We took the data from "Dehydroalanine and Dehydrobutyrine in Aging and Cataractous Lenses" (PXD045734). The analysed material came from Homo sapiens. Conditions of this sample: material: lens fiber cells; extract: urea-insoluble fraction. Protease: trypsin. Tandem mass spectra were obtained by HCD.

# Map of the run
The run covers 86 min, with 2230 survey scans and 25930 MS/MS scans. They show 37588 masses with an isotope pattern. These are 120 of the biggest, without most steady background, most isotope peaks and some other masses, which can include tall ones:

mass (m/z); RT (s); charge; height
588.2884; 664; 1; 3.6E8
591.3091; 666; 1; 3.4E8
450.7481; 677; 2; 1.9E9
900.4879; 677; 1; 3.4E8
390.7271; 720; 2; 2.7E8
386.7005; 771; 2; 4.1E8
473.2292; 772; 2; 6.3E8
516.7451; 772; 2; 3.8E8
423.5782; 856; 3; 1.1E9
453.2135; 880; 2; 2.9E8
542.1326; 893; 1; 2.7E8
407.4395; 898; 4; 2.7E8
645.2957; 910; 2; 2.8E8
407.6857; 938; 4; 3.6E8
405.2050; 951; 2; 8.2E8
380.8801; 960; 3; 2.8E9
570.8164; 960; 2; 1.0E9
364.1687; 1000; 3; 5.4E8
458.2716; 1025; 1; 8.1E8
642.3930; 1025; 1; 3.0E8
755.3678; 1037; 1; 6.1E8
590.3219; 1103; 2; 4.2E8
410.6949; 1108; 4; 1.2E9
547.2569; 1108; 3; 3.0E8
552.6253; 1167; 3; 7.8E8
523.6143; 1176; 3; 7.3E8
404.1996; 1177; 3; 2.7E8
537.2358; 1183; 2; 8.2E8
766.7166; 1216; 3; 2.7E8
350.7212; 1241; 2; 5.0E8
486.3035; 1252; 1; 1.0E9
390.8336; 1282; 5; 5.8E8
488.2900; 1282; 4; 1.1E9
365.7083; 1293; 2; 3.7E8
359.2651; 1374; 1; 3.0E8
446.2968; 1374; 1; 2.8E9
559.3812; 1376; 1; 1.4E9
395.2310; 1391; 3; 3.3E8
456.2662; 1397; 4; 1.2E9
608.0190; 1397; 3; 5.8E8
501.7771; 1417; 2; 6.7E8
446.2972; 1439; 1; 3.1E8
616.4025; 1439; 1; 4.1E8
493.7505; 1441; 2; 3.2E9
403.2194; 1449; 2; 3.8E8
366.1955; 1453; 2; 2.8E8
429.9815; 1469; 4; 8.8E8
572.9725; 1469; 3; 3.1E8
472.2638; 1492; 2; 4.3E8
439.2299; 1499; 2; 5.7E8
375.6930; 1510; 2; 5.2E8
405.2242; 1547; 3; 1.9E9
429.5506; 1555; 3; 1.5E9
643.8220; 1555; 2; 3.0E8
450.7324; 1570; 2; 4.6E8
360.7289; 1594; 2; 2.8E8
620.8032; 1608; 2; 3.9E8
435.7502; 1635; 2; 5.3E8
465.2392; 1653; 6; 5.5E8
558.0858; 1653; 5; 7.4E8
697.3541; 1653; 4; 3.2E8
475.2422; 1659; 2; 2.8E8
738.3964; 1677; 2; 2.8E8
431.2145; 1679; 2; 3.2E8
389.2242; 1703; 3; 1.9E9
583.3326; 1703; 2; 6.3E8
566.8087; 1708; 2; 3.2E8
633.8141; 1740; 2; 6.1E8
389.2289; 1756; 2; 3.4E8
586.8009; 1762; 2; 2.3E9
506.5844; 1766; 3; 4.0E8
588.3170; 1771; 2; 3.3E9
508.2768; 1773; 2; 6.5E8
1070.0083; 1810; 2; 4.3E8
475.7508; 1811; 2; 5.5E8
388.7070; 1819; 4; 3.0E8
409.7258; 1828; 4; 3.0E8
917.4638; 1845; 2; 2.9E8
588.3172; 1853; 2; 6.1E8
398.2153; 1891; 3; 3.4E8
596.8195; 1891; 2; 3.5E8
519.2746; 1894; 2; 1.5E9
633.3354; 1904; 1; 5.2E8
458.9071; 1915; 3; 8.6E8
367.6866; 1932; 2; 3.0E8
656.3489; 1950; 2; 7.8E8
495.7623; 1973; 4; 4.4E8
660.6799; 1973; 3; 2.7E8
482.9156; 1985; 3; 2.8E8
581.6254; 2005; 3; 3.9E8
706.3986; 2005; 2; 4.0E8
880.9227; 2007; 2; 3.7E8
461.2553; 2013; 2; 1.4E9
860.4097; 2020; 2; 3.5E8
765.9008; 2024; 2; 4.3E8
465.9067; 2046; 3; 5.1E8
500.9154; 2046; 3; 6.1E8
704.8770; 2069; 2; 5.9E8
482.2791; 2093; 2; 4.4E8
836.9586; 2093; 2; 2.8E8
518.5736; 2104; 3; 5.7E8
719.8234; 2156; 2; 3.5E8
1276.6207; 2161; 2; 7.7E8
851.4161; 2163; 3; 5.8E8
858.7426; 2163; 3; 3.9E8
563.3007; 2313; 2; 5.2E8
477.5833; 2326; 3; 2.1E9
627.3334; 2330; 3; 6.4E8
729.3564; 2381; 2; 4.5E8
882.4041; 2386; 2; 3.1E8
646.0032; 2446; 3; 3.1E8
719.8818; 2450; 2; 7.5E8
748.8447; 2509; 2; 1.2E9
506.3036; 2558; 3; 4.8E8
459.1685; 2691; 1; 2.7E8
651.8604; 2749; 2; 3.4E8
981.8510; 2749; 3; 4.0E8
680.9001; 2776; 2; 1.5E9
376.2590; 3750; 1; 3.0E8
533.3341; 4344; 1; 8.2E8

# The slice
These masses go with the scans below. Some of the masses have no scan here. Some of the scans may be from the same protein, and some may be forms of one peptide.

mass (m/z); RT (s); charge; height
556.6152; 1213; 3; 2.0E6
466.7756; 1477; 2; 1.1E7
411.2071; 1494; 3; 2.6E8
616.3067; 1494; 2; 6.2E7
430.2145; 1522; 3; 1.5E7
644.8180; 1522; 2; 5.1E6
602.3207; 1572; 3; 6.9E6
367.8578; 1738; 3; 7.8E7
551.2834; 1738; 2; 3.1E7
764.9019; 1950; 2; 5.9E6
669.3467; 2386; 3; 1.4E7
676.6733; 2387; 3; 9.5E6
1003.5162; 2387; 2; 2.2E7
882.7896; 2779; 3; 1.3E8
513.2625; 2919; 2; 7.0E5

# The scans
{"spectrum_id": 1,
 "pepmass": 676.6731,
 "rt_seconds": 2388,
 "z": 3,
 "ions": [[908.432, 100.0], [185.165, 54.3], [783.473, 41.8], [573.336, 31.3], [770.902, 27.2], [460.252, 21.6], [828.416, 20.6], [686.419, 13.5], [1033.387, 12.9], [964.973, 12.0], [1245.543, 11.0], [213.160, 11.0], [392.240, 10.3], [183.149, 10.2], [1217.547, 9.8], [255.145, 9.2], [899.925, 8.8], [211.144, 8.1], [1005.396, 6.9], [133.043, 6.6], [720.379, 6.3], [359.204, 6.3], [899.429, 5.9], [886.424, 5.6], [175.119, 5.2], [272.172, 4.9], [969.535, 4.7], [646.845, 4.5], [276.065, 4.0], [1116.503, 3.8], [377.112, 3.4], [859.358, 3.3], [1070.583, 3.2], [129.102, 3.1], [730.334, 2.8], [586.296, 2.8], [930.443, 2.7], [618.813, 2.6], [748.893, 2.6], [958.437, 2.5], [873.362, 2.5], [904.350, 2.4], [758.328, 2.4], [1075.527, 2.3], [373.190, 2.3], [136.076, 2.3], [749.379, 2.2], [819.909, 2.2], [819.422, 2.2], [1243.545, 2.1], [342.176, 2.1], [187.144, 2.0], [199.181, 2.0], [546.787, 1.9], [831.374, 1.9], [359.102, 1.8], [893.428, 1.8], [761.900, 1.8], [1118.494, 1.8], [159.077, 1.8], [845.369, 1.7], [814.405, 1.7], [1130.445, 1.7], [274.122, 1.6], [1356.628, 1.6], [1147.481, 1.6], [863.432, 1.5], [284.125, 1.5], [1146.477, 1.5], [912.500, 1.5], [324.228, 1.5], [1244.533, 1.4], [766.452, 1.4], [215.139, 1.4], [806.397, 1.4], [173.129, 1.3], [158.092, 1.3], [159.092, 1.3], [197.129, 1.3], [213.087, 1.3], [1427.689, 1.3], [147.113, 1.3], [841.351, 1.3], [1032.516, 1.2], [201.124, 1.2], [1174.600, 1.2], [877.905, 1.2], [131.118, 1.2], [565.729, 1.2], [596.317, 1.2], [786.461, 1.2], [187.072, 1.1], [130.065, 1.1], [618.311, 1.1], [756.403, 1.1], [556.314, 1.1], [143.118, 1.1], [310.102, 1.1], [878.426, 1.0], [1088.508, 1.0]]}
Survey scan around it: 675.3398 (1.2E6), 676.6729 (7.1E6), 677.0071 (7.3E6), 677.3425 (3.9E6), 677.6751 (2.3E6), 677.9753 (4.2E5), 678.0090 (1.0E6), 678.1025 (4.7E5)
Sequence: unassigned

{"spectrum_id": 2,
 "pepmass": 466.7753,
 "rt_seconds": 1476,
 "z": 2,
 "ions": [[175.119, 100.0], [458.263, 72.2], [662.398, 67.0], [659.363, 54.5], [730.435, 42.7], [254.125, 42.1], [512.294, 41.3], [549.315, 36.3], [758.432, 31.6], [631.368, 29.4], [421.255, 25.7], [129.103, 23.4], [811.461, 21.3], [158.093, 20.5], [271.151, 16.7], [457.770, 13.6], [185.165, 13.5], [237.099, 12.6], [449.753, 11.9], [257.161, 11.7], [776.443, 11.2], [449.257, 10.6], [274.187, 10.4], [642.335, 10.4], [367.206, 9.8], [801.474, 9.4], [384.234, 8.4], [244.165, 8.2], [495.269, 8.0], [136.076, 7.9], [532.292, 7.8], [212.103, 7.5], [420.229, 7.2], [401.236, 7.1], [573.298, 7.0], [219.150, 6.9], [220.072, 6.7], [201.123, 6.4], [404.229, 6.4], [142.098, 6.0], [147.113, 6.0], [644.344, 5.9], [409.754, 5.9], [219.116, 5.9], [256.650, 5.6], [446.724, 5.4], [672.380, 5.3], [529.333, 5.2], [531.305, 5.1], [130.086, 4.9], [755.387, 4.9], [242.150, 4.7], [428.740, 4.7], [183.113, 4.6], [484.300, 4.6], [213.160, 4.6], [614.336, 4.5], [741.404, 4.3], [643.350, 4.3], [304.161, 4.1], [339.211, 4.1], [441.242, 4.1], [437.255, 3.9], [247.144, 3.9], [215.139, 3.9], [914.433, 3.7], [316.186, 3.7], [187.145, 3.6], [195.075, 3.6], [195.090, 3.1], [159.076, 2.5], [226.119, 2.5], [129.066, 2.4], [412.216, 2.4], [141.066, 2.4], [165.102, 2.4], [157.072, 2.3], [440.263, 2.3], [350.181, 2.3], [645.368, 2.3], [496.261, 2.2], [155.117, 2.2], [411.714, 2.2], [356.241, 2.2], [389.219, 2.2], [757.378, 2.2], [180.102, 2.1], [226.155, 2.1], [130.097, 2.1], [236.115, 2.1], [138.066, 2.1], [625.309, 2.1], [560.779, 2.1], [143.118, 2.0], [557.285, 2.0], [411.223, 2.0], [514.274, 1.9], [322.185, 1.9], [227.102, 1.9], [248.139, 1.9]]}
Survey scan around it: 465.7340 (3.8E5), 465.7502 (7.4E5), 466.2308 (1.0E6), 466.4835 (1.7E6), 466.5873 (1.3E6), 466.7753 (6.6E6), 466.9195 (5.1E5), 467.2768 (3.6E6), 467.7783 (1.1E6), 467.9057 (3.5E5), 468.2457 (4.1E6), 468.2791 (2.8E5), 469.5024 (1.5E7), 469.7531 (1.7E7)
Sequence: NRLQFVR
Probability correct: 0.99
Protein: Lengsin (LGSN, Q5TDP6)
Fragment assignments: 158.09 is y1-NH3, 175.12 is y1, 219.15 is internal-FV-CO, 242.15 is internal-LQ, 247.14 is internal-FV, 248.14 is b4-NH3^2, 254.13 is b2-NH3, 256.65 is b4^2, 257.16 is y2-NH3, 271.15 is b2, 274.19 is y2, 356.24 is a3, 367.21 is b3-NH3, 384.23 is b3, 389.22 is internal-LQF, 401.24 is y6-NH3^2, 404.23 is y3-NH3, 409.75 is y6^2, 421.26 is y3, 457.77 is precursor-H2O^2, 458.26 is precursor-NH3^2, 484.30 is a4, 495.27 is b4-NH3, 512.29 is b4, 531.31 is y4-H2O, 532.29 is y4-NH3, 549.32 is y4, 631.37 is a5, 642.34 is b5-NH3, 645.37 is y5-NH3, 659.36 is b5, 662.40 is y5, 730.44 is a6, 741.40 is b6-NH3, 758.43 is b6, 801.47 is y6-NH3

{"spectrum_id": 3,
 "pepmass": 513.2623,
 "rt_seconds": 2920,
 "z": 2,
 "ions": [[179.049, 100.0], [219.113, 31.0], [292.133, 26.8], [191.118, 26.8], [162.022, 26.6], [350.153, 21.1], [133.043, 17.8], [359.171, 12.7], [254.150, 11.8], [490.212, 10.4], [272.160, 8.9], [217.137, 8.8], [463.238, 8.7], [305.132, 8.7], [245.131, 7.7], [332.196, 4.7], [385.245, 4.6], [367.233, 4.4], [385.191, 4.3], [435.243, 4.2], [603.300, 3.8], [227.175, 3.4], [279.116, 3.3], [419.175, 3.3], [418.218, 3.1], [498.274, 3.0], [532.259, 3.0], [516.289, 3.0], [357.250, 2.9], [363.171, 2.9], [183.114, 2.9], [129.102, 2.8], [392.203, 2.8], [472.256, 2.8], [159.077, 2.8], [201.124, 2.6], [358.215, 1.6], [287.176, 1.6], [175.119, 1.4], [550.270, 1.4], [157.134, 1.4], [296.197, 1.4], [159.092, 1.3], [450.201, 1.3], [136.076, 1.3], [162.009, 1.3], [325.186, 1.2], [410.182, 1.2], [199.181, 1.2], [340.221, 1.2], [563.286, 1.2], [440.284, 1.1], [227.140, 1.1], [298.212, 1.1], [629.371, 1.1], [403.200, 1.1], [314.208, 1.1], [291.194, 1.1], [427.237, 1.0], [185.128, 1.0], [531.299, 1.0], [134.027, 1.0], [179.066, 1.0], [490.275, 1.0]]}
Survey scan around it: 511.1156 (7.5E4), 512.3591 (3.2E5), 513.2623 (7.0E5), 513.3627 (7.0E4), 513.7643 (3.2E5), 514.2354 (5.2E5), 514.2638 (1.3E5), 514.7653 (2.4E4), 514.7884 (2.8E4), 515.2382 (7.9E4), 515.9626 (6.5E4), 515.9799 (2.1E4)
Sequence: AFMILSALC(cam)
Probability correct: 0.99
Protein: Lens fiber membrane intrinsic protein (LIM2, P55344)
Fragment assignments: 133.04 is imm C(cam), 157.13 is internal-AL-CO, 159.08 is internal-SA, 179.05 is y1, 183.11 is internal-LS-H2O, 185.13 is internal-AL, 191.12 is a2, 199.18 is internal-IL-CO, 201.12 is internal-LS, 217.14 is internal-MI-CO, 219.11 is b2, 227.18 is internal-IL, 245.13 is internal-MI, 254.15 is internal-LSA-H2O, 272.16 is internal-LSA, 279.12 is internal-FM, 292.13 is y2, 296.20 is internal-ILS-H2O, 314.21 is internal-ILS, 350.15 is b3, 358.22 is internal-MIL, 363.17 is y3, 385.25 is internal-ILSA, 392.20 is internal-FMI, 435.24 is a4, 450.20 is y4, 463.24 is b4, 563.29 is y5

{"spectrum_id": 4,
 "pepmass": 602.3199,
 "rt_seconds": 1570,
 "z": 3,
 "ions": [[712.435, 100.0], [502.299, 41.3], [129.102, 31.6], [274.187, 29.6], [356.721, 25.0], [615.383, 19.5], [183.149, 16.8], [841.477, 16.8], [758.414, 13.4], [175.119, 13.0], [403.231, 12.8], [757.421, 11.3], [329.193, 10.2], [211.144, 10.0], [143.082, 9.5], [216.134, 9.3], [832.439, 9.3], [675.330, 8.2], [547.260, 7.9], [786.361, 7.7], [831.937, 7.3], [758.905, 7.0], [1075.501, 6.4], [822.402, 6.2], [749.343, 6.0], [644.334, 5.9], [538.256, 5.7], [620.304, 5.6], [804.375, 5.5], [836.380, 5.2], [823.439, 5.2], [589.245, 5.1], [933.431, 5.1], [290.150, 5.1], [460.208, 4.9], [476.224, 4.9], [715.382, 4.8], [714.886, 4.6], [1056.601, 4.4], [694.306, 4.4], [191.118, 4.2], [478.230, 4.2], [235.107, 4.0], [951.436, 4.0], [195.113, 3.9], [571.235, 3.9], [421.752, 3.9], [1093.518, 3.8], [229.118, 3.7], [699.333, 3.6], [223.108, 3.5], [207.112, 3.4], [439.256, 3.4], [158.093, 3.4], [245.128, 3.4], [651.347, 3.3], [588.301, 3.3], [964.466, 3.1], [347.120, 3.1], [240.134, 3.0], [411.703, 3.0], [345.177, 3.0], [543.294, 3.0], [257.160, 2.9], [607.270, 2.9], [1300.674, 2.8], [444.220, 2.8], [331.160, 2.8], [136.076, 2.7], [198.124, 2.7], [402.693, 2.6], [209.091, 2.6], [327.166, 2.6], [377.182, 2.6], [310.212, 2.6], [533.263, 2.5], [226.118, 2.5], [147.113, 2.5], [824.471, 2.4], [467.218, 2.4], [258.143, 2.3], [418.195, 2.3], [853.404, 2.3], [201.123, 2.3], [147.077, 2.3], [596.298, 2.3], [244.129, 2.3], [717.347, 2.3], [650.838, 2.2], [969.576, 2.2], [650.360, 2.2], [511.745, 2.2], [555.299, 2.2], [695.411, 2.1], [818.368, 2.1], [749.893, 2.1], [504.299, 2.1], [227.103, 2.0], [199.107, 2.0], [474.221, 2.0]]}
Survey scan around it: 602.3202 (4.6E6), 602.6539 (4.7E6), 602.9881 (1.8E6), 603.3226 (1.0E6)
Sequence: AAFSKDESKEPIVEVR
Probability correct: 0.99
Protein: Neural cell adhesion molecule 1 (NCAM1, P13591)
Fragment assignments: 143.08 is b2, 158.09 is y1-NH3, 175.12 is y1, 183.15 is internal-PI-CO, 198.12 is internal-SK-H2O, 199.11 is internal-EP-CO, 201.12 is internal-VE-CO, 207.11 is internal-FS-CO, 209.09 is internal-EP-H2O, 211.14 is internal-PI, 216.13 is internal-SK, 227.10 is internal-EP, 229.12 is internal-VE, 235.11 is internal-FS, 240.13 is internal-KE-H2O, 244.13 is internal-KD, 257.16 is y2-NH3, 258.14 is internal-KE, 274.19 is y2, 290.15 is b3, 310.21 is internal-PIV, 327.17 is internal-ESK-H2O, 331.16 is internal-SKD, 345.18 is internal-ESK, 356.72 is y6^2, 377.18 is b4, 403.23 is y3, 439.26 is internal-EPIV, 460.21 is internal-SKDE, 474.22 is internal-ESKE, 478.23 is internal-FSKD, 502.30 is y4, 538.26 is b10-H2O^2, 547.26 is b10^2, 615.38 is y5, 620.30 is b6, 650.84 is y11^2, 695.41 is y6-NH3, 712.44 is y6, 714.89 is y12^2, 715.38 is y12^2 isotope, 749.34 is b7, 749.89 is y13-NH3^2, 818.37 is b8-H2O, 831.94 is y14^2, 832.44 is y14^2 isotope, 836.38 is b8, 841.48 is y7, 964.47 is b9, 969.58 is y8, 1056.60 is y9, 1075.50 is b10-H2O, 1093.52 is b10, 1300.67 is y11

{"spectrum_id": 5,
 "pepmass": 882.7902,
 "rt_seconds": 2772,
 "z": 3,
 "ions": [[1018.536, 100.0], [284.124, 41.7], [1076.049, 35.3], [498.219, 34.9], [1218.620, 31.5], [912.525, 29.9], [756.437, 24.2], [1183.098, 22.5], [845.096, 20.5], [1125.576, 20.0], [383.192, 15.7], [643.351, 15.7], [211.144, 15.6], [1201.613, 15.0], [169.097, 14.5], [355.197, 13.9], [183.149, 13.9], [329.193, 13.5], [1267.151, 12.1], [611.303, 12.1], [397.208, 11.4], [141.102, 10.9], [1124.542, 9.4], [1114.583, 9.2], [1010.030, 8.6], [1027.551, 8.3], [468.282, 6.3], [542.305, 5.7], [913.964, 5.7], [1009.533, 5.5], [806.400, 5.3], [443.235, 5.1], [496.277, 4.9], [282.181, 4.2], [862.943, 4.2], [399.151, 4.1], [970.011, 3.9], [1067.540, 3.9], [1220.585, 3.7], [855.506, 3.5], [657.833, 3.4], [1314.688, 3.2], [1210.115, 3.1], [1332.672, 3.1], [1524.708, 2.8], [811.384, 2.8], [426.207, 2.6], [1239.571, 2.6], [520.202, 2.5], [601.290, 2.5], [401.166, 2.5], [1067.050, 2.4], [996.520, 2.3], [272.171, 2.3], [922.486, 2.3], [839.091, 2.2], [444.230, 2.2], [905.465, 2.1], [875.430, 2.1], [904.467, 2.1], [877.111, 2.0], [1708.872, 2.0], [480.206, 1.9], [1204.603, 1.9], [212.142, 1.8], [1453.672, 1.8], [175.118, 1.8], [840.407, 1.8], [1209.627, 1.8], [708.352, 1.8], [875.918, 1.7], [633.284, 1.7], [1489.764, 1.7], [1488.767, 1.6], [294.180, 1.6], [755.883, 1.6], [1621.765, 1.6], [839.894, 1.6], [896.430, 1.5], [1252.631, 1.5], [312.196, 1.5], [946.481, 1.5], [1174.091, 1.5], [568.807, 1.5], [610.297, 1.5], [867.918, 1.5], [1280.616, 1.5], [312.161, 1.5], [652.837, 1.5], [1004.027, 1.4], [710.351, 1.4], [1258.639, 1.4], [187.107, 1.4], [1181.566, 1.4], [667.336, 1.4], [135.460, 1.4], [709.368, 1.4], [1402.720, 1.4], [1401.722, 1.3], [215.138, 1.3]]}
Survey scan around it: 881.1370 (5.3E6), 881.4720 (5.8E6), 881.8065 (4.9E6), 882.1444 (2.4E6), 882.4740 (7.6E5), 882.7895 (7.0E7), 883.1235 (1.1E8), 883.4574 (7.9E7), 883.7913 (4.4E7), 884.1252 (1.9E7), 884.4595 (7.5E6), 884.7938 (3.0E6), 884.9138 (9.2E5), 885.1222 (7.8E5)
Sequence: no reliable match

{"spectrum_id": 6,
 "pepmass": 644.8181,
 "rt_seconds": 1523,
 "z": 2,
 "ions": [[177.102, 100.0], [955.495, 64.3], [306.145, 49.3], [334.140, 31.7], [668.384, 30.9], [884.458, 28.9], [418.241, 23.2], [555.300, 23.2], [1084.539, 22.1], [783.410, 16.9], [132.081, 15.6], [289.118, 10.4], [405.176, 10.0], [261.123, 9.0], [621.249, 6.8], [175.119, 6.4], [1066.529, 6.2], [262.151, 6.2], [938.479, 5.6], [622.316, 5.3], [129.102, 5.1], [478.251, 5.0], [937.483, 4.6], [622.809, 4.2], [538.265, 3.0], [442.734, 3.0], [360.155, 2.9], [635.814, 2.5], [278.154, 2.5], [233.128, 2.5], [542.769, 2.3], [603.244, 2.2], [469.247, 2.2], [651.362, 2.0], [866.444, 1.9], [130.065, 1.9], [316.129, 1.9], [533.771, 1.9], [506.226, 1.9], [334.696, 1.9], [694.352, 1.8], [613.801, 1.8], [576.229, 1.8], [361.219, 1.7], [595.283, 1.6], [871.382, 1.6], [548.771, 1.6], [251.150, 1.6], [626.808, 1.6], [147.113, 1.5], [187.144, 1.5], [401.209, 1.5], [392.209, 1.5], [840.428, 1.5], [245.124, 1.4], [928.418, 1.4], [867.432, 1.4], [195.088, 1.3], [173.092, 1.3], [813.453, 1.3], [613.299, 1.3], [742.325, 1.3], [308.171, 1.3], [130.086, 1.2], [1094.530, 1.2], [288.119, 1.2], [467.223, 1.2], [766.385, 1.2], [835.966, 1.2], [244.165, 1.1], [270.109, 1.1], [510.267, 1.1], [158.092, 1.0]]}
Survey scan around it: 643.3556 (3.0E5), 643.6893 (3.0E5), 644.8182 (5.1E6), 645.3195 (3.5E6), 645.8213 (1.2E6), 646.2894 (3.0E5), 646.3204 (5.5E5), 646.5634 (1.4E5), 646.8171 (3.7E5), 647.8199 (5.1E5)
Sequence: (cam)-FEATDLHGVSR
Probability correct: 0.85
Protein: Lengsin (LGSN, Q5TDP6)
Fragment assignments: 158.09 is y1-NH3, 173.09 is internal-AT, 175.12 is y1, 177.10 is a1, 195.09 is internal-HG, 245.12 is y2-NH3, 251.15 is internal-LH, 262.15 is y2, 270.11 is internal-ATD-H2O, 278.15 is y5^2, 288.12 is internal-ATD, 306.15 is a2, 308.17 is internal-LHG, 316.13 is b2-H2O, 334.14 is b2, 334.70 is y6^2, 361.22 is y3, 392.21 is y7^2, 405.18 is b3, 418.24 is y4, 442.73 is y8^2, 467.22 is internal-TDLH, 469.25 is y9-H2O^2, 478.25 is y9^2, 506.23 is b4, 533.77 is y10-H2O^2, 542.77 is y10^2, 555.30 is y5, 603.24 is b5-H2O, 621.25 is b5, 635.81 is precursor-H2O^2, 651.36 is y6-NH3, 668.38 is y6, 766.39 is y7-NH3, 783.41 is y7, 866.44 is y8-H2O, 867.43 is y8-NH3, 884.46 is y8, 928.42 is b8, 937.48 is y9-H2O, 955.50 is y9, 1066.53 is y10-H2O, 1084.54 is y10

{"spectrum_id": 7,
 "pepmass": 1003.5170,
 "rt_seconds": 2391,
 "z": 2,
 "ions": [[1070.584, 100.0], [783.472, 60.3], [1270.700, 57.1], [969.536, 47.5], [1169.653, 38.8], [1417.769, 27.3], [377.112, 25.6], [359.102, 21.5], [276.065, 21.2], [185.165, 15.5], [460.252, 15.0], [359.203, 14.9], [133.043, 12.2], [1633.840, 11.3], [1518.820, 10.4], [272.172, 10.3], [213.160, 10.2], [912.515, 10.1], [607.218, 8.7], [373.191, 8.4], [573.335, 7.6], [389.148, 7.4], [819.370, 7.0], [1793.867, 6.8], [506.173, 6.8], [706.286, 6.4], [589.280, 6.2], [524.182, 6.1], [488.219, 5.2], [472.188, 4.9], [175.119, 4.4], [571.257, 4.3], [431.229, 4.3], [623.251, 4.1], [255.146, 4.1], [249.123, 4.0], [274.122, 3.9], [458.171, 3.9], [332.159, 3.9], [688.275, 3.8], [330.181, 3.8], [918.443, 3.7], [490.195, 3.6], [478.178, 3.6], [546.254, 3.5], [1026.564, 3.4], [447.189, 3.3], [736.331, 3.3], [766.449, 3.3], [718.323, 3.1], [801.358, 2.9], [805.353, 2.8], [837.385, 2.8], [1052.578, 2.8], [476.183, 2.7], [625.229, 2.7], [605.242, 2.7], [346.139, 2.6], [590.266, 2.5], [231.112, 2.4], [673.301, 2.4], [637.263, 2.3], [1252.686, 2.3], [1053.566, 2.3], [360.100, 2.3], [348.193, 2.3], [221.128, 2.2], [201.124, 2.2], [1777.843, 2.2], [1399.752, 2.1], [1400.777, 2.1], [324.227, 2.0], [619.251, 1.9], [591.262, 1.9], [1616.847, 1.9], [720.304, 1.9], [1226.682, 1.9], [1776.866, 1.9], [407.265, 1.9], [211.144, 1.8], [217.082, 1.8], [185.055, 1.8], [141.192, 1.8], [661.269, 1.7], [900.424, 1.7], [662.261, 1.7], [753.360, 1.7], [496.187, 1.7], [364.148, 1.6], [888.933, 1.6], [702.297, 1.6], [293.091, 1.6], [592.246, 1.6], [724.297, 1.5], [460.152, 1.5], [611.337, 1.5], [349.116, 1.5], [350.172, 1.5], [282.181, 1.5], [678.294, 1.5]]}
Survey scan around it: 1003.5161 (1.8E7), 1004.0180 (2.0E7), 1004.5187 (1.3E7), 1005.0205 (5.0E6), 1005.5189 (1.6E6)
Sequence: VIC(cam)DTFTVTGEPLLTSPR
Probability correct: 0.99
Protein: Lengsin (LGSN, Q5TDP6)
Fragment assignments: 133.04 is imm C(cam), 175.12 is y1, 185.17 is a2, 201.12 is internal-TV, 211.14 is internal-PL, 213.16 is b2, 217.08 is internal-DT, 221.13 is internal-TF-CO, 231.11 is internal-TF-H2O, 249.12 is internal-TF, 255.15 is y2-NH3, 272.17 is y2, 274.12 is internal-IC(cam), 276.07 is internal-C(cam)D, 324.23 is internal-PLL, 330.18 is internal-FTV-H2O, 332.16 is internal-TFT-H2O, 346.14 is internal-DTF-H2O, 348.19 is internal-FTV, 350.17 is internal-TFT, 359.10 is internal-C(cam)DT-H2O, 359.20 is y3, 364.15 is internal-DTF, 373.19 is b3, 377.11 is internal-C(cam)DT, 389.15 is internal-IC(cam)D, 460.25 is y4, 488.22 is b4, 490.20 is internal-IC(cam)DT, 524.18 is internal-C(cam)DTF, 571.26 is b5-H2O, 573.34 is y5, 718.32 is b6-H2O, 736.33 is b6, 766.45 is y7-NH3, 783.47 is y7, 819.37 is b7-H2O, 837.39 is b7, 888.93 is y16-NH3^2, 912.52 is y8, 918.44 is b8-H2O, 969.54 is y9, 1052.58 is y10-H2O, 1053.57 is y10-NH3, 1070.58 is y10, 1169.65 is y11, 1252.69 is y12-H2O, 1270.70 is y12, 1399.75 is y13-H2O, 1417.77 is y13, 1518.82 is y14, 1633.84 is y15, 1793.87 is y16

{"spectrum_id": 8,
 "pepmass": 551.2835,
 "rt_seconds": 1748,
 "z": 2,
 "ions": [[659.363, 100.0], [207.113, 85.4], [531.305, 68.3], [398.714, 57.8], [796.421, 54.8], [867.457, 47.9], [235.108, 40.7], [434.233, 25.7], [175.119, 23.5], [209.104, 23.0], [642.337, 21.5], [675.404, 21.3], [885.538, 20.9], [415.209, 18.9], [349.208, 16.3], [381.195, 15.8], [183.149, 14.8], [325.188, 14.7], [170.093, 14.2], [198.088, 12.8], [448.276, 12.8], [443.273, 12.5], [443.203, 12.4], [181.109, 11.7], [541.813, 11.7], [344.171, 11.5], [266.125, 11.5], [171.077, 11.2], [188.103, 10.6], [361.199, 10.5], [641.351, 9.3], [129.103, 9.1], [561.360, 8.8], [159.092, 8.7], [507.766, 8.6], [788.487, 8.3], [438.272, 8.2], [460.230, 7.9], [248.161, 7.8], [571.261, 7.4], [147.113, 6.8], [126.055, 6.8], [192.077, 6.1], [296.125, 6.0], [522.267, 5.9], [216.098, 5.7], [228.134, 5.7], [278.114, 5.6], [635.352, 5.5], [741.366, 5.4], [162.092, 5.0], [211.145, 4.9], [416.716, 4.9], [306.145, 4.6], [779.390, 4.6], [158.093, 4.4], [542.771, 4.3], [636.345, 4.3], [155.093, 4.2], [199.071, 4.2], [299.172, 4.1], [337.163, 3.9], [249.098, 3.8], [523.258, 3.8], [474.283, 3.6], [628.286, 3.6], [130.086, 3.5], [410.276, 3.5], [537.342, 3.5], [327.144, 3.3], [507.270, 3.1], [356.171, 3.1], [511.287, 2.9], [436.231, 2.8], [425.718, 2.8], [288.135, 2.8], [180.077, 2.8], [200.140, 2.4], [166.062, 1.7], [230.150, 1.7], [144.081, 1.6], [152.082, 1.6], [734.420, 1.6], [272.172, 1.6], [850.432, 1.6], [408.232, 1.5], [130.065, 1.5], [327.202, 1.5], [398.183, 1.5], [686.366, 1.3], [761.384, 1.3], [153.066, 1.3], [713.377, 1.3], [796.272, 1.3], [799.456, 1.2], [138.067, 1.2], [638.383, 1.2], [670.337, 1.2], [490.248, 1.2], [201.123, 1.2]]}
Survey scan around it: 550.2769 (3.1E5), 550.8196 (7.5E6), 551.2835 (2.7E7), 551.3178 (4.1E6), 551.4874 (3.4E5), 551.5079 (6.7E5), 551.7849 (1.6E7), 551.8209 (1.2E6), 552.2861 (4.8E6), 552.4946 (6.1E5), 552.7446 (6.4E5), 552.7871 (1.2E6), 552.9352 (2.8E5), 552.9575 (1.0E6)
Sequence: SFAHQGLWR
Probability correct: 0.99
Protein: Lens fiber membrane intrinsic protein (LIM2, P55344)
Fragment assignments: 158.09 is y1-NH3, 159.09 is imm W, 175.12 is y1, 181.11 is internal-AH-CO, 207.11 is a2, 209.10 is internal-AH, 235.11 is b2, 266.13 is internal-HQ, 288.14 is b3-H2O, 299.17 is internal-QGL, 306.15 is b3, 337.16 is internal-AHQ, 344.17 is y2-NH3, 356.17 is internal-FAH, 361.20 is y2, 398.71 is y6^2, 415.21 is a4, 425.72 is y7-NH3^2, 434.23 is y7^2, 436.23 is internal-HQGL, 443.20 is b4, 474.28 is y3, 507.77 is y8^2, 531.31 is y4, 542.77 is precursor-NH3^2, 571.26 is b5, 628.29 is b6, 642.34 is y5-NH3, 659.36 is y5, 713.38 is a7, 741.37 is b7, 779.39 is y6-NH3, 796.42 is y6, 850.43 is y7-NH3, 867.46 is y7

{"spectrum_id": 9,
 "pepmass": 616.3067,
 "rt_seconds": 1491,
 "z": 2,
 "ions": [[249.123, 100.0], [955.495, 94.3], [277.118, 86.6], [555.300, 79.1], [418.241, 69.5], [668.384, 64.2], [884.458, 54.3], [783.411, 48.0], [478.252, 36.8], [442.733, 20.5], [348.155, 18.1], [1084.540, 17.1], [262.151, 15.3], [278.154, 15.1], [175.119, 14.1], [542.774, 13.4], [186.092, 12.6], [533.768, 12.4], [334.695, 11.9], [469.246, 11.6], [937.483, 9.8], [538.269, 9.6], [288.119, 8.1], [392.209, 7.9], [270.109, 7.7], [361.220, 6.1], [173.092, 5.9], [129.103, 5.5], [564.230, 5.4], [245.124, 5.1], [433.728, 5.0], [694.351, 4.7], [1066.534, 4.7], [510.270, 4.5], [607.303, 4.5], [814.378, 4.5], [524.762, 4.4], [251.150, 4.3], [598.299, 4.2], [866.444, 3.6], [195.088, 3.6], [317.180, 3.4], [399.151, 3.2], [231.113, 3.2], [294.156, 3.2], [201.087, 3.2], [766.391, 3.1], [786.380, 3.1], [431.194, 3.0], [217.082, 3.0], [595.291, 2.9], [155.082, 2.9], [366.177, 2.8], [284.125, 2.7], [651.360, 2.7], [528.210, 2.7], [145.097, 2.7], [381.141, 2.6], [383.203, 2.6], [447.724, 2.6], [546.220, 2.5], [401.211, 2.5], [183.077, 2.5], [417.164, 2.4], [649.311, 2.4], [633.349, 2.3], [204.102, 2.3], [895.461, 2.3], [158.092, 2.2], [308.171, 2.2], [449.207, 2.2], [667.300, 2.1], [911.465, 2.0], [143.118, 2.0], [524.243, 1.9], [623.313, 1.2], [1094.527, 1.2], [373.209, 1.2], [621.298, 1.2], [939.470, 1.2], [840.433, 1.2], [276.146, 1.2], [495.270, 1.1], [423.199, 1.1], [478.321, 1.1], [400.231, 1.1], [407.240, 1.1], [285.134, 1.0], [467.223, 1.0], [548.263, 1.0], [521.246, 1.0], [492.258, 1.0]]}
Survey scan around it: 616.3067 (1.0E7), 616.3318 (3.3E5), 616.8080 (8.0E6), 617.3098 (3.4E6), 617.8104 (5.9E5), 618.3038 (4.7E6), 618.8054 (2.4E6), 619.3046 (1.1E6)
Against scan 6, this peptide measures about 57.02 Da lighter. Recurring here: scan 6's y7, y7^2, y8, y8^2, y9, y9^2, y10 and y10^2. Moved by the same mass: scan 6's b2 to 277.12, b3 to 348.16, b4 to 449.21, b5 to 564.23.
Sequence: FEATDLHGVSR
Probability correct: 0.99
Protein: Lengsin (LGSN, Q5TDP6)
Fragment assignments: 145.10 is internal-AT-CO, 155.08 is internal-AT-H2O, 158.09 is y1-NH3, 173.09 is internal-AT, 175.12 is y1, 183.08 is internal-EA-H2O, 195.09 is internal-HG, 201.09 is internal-EA, 217.08 is internal-TD, 245.12 is y2-NH3, 249.12 is a2, 251.15 is internal-LH, 262.15 is y2, 270.11 is internal-ATD-H2O, 277.12 is b2, 278.15 is y5^2, 288.12 is internal-ATD, 294.16 is internal-HGV, 308.17 is internal-LHG, 334.70 is y6^2, 348.16 is b3, 361.22 is y3, 366.18 is internal-DLH, 383.20 is y7-H2O^2, 392.21 is y7^2, 400.23 is y4-H2O, 401.21 is y4-NH3, 407.24 is internal-LHGV, 417.16 is internal-EATD, 418.24 is y4, 423.20 is internal-DLHG, 431.19 is b4-H2O, 433.73 is y8-H2O^2, 442.73 is y8^2, 449.21 is b4, 467.22 is internal-TDLH, 469.25 is y9-H2O^2, 478.25 is y9^2, 533.77 is y10-H2O^2, 538.27 is y5-NH3, 542.77 is y10^2, 546.22 is b5-H2O, 555.30 is y5, 564.23 is b5, 607.30 is precursor-H2O^2, 651.36 is y6-NH3, 668.38 is y6, 766.39 is y7-NH3, 783.41 is y7, 786.38 is a7, 814.38 is b7, 866.44 is y8-H2O, 884.46 is y8, 937.48 is y9-H2O, 955.50 is y9, 1066.53 is y10-H2O, 1084.54 is y10

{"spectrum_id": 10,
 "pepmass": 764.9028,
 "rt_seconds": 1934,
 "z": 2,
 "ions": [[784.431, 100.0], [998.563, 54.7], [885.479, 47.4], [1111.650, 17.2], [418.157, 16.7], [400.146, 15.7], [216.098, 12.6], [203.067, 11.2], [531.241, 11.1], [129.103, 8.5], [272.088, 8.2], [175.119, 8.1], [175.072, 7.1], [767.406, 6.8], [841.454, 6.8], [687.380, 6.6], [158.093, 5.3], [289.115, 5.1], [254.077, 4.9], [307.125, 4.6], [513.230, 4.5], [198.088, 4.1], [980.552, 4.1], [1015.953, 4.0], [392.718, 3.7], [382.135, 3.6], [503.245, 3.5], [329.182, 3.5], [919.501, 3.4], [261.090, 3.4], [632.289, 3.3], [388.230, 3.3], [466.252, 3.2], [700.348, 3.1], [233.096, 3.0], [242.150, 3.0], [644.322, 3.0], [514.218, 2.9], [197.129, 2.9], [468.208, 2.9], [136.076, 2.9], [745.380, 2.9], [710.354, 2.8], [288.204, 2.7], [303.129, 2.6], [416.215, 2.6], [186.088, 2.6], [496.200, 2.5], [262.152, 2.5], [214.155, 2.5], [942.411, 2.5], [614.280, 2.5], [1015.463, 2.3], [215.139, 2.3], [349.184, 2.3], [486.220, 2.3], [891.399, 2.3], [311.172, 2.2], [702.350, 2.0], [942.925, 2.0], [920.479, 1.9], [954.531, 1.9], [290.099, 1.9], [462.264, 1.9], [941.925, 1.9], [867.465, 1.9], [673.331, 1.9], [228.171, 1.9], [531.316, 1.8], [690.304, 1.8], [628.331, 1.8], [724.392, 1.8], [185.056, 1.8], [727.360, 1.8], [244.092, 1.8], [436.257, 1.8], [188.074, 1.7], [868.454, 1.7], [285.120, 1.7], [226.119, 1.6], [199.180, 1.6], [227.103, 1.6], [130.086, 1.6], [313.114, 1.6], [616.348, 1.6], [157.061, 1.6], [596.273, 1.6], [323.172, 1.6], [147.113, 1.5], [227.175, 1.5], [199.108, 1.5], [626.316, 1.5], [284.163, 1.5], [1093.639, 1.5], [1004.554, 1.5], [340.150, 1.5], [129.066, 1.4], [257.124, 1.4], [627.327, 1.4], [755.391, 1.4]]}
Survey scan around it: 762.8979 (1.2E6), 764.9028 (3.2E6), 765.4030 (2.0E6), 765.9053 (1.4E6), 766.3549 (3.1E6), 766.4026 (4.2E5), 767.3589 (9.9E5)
Sequence: DSSQILTPPQLSSR
Probability correct: 0.99
Protein: Lengsin (LGSN, Q5TDP6)
Fragment assignments: 158.09 is y1-NH3, 175.07 is a2, 175.12 is y1, 185.06 is b2-H2O, 197.13 is internal-LT-H2O, 198.09 is internal-SQ-H2O, 199.11 is internal-TP, 199.18 is internal-IL-CO, 203.07 is b2, 214.16 is internal-QI-CO, 215.14 is internal-LT, 216.10 is internal-SQ, 226.12 is internal-PQ, 227.18 is internal-IL, 242.15 is internal-QI, 262.15 is y2, 272.09 is b3-H2O, 285.12 is internal-SSQ-H2O, 290.10 is b3, 303.13 is internal-SSQ, 311.17 is internal-SQI-H2O, 323.17 is internal-PPQ, 329.18 is internal-SQI, 349.18 is y3, 392.72 is y7^2, 400.15 is b4-H2O, 416.22 is internal-SSQI, 418.16 is b4, 436.26 is internal-PPQL, 462.26 is y4, 503.25 is a5, 513.23 is b5-H2O, 514.22 is b5-NH3, 531.24 is b5, 626.32 is b6-H2O, 644.32 is b6, 687.38 is y6, 727.36 is b7-H2O, 745.38 is b7, 767.41 is y7-NH3, 784.43 is y7, 867.47 is y8-H2O, 868.45 is y8-NH3, 885.48 is y8, 980.55 is y9-H2O, 998.56 is y9, 1093.64 is y10-H2O, 1111.65 is y10

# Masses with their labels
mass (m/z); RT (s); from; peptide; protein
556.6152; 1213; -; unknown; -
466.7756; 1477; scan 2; NRLQFVR; LGSN
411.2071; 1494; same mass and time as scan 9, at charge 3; FEATDLHGVSR; LGSN
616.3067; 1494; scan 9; FEATDLHGVSR; LGSN
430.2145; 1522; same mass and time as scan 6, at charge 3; (cam)-FEATDLHGVSR; LGSN
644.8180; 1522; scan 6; (cam)-FEATDLHGVSR; LGSN
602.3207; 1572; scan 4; AAFSKDESKEPIVEVR; NCAM1
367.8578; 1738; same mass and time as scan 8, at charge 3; SFAHQGLWR; LIM2
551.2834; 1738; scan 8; SFAHQGLWR; LIM2
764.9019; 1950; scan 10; DSSQILTPPQLSSR; LGSN
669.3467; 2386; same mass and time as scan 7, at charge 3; VIC(cam)DTFTVTGEPLLTSPR; LGSN
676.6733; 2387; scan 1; unknown; -
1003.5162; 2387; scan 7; VIC(cam)DTFTVTGEPLLTSPR; LGSN
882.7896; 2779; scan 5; unknown; -
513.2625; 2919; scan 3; AFMILSALC(cam); LIM2

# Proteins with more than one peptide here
- Scans 2, 6, 7, 9 and 10: 4 peptides of Lengsin (LGSN, Q5TDP6). These scans cover residues 59-72, 83-100 and 168-185 of its 509 residues.
- Scans 3 and 8: 2 peptides of Lens fiber membrane intrinsic protein (LIM2, P55344). These scans cover residues 36-44 and 66-74 of its 173 residues.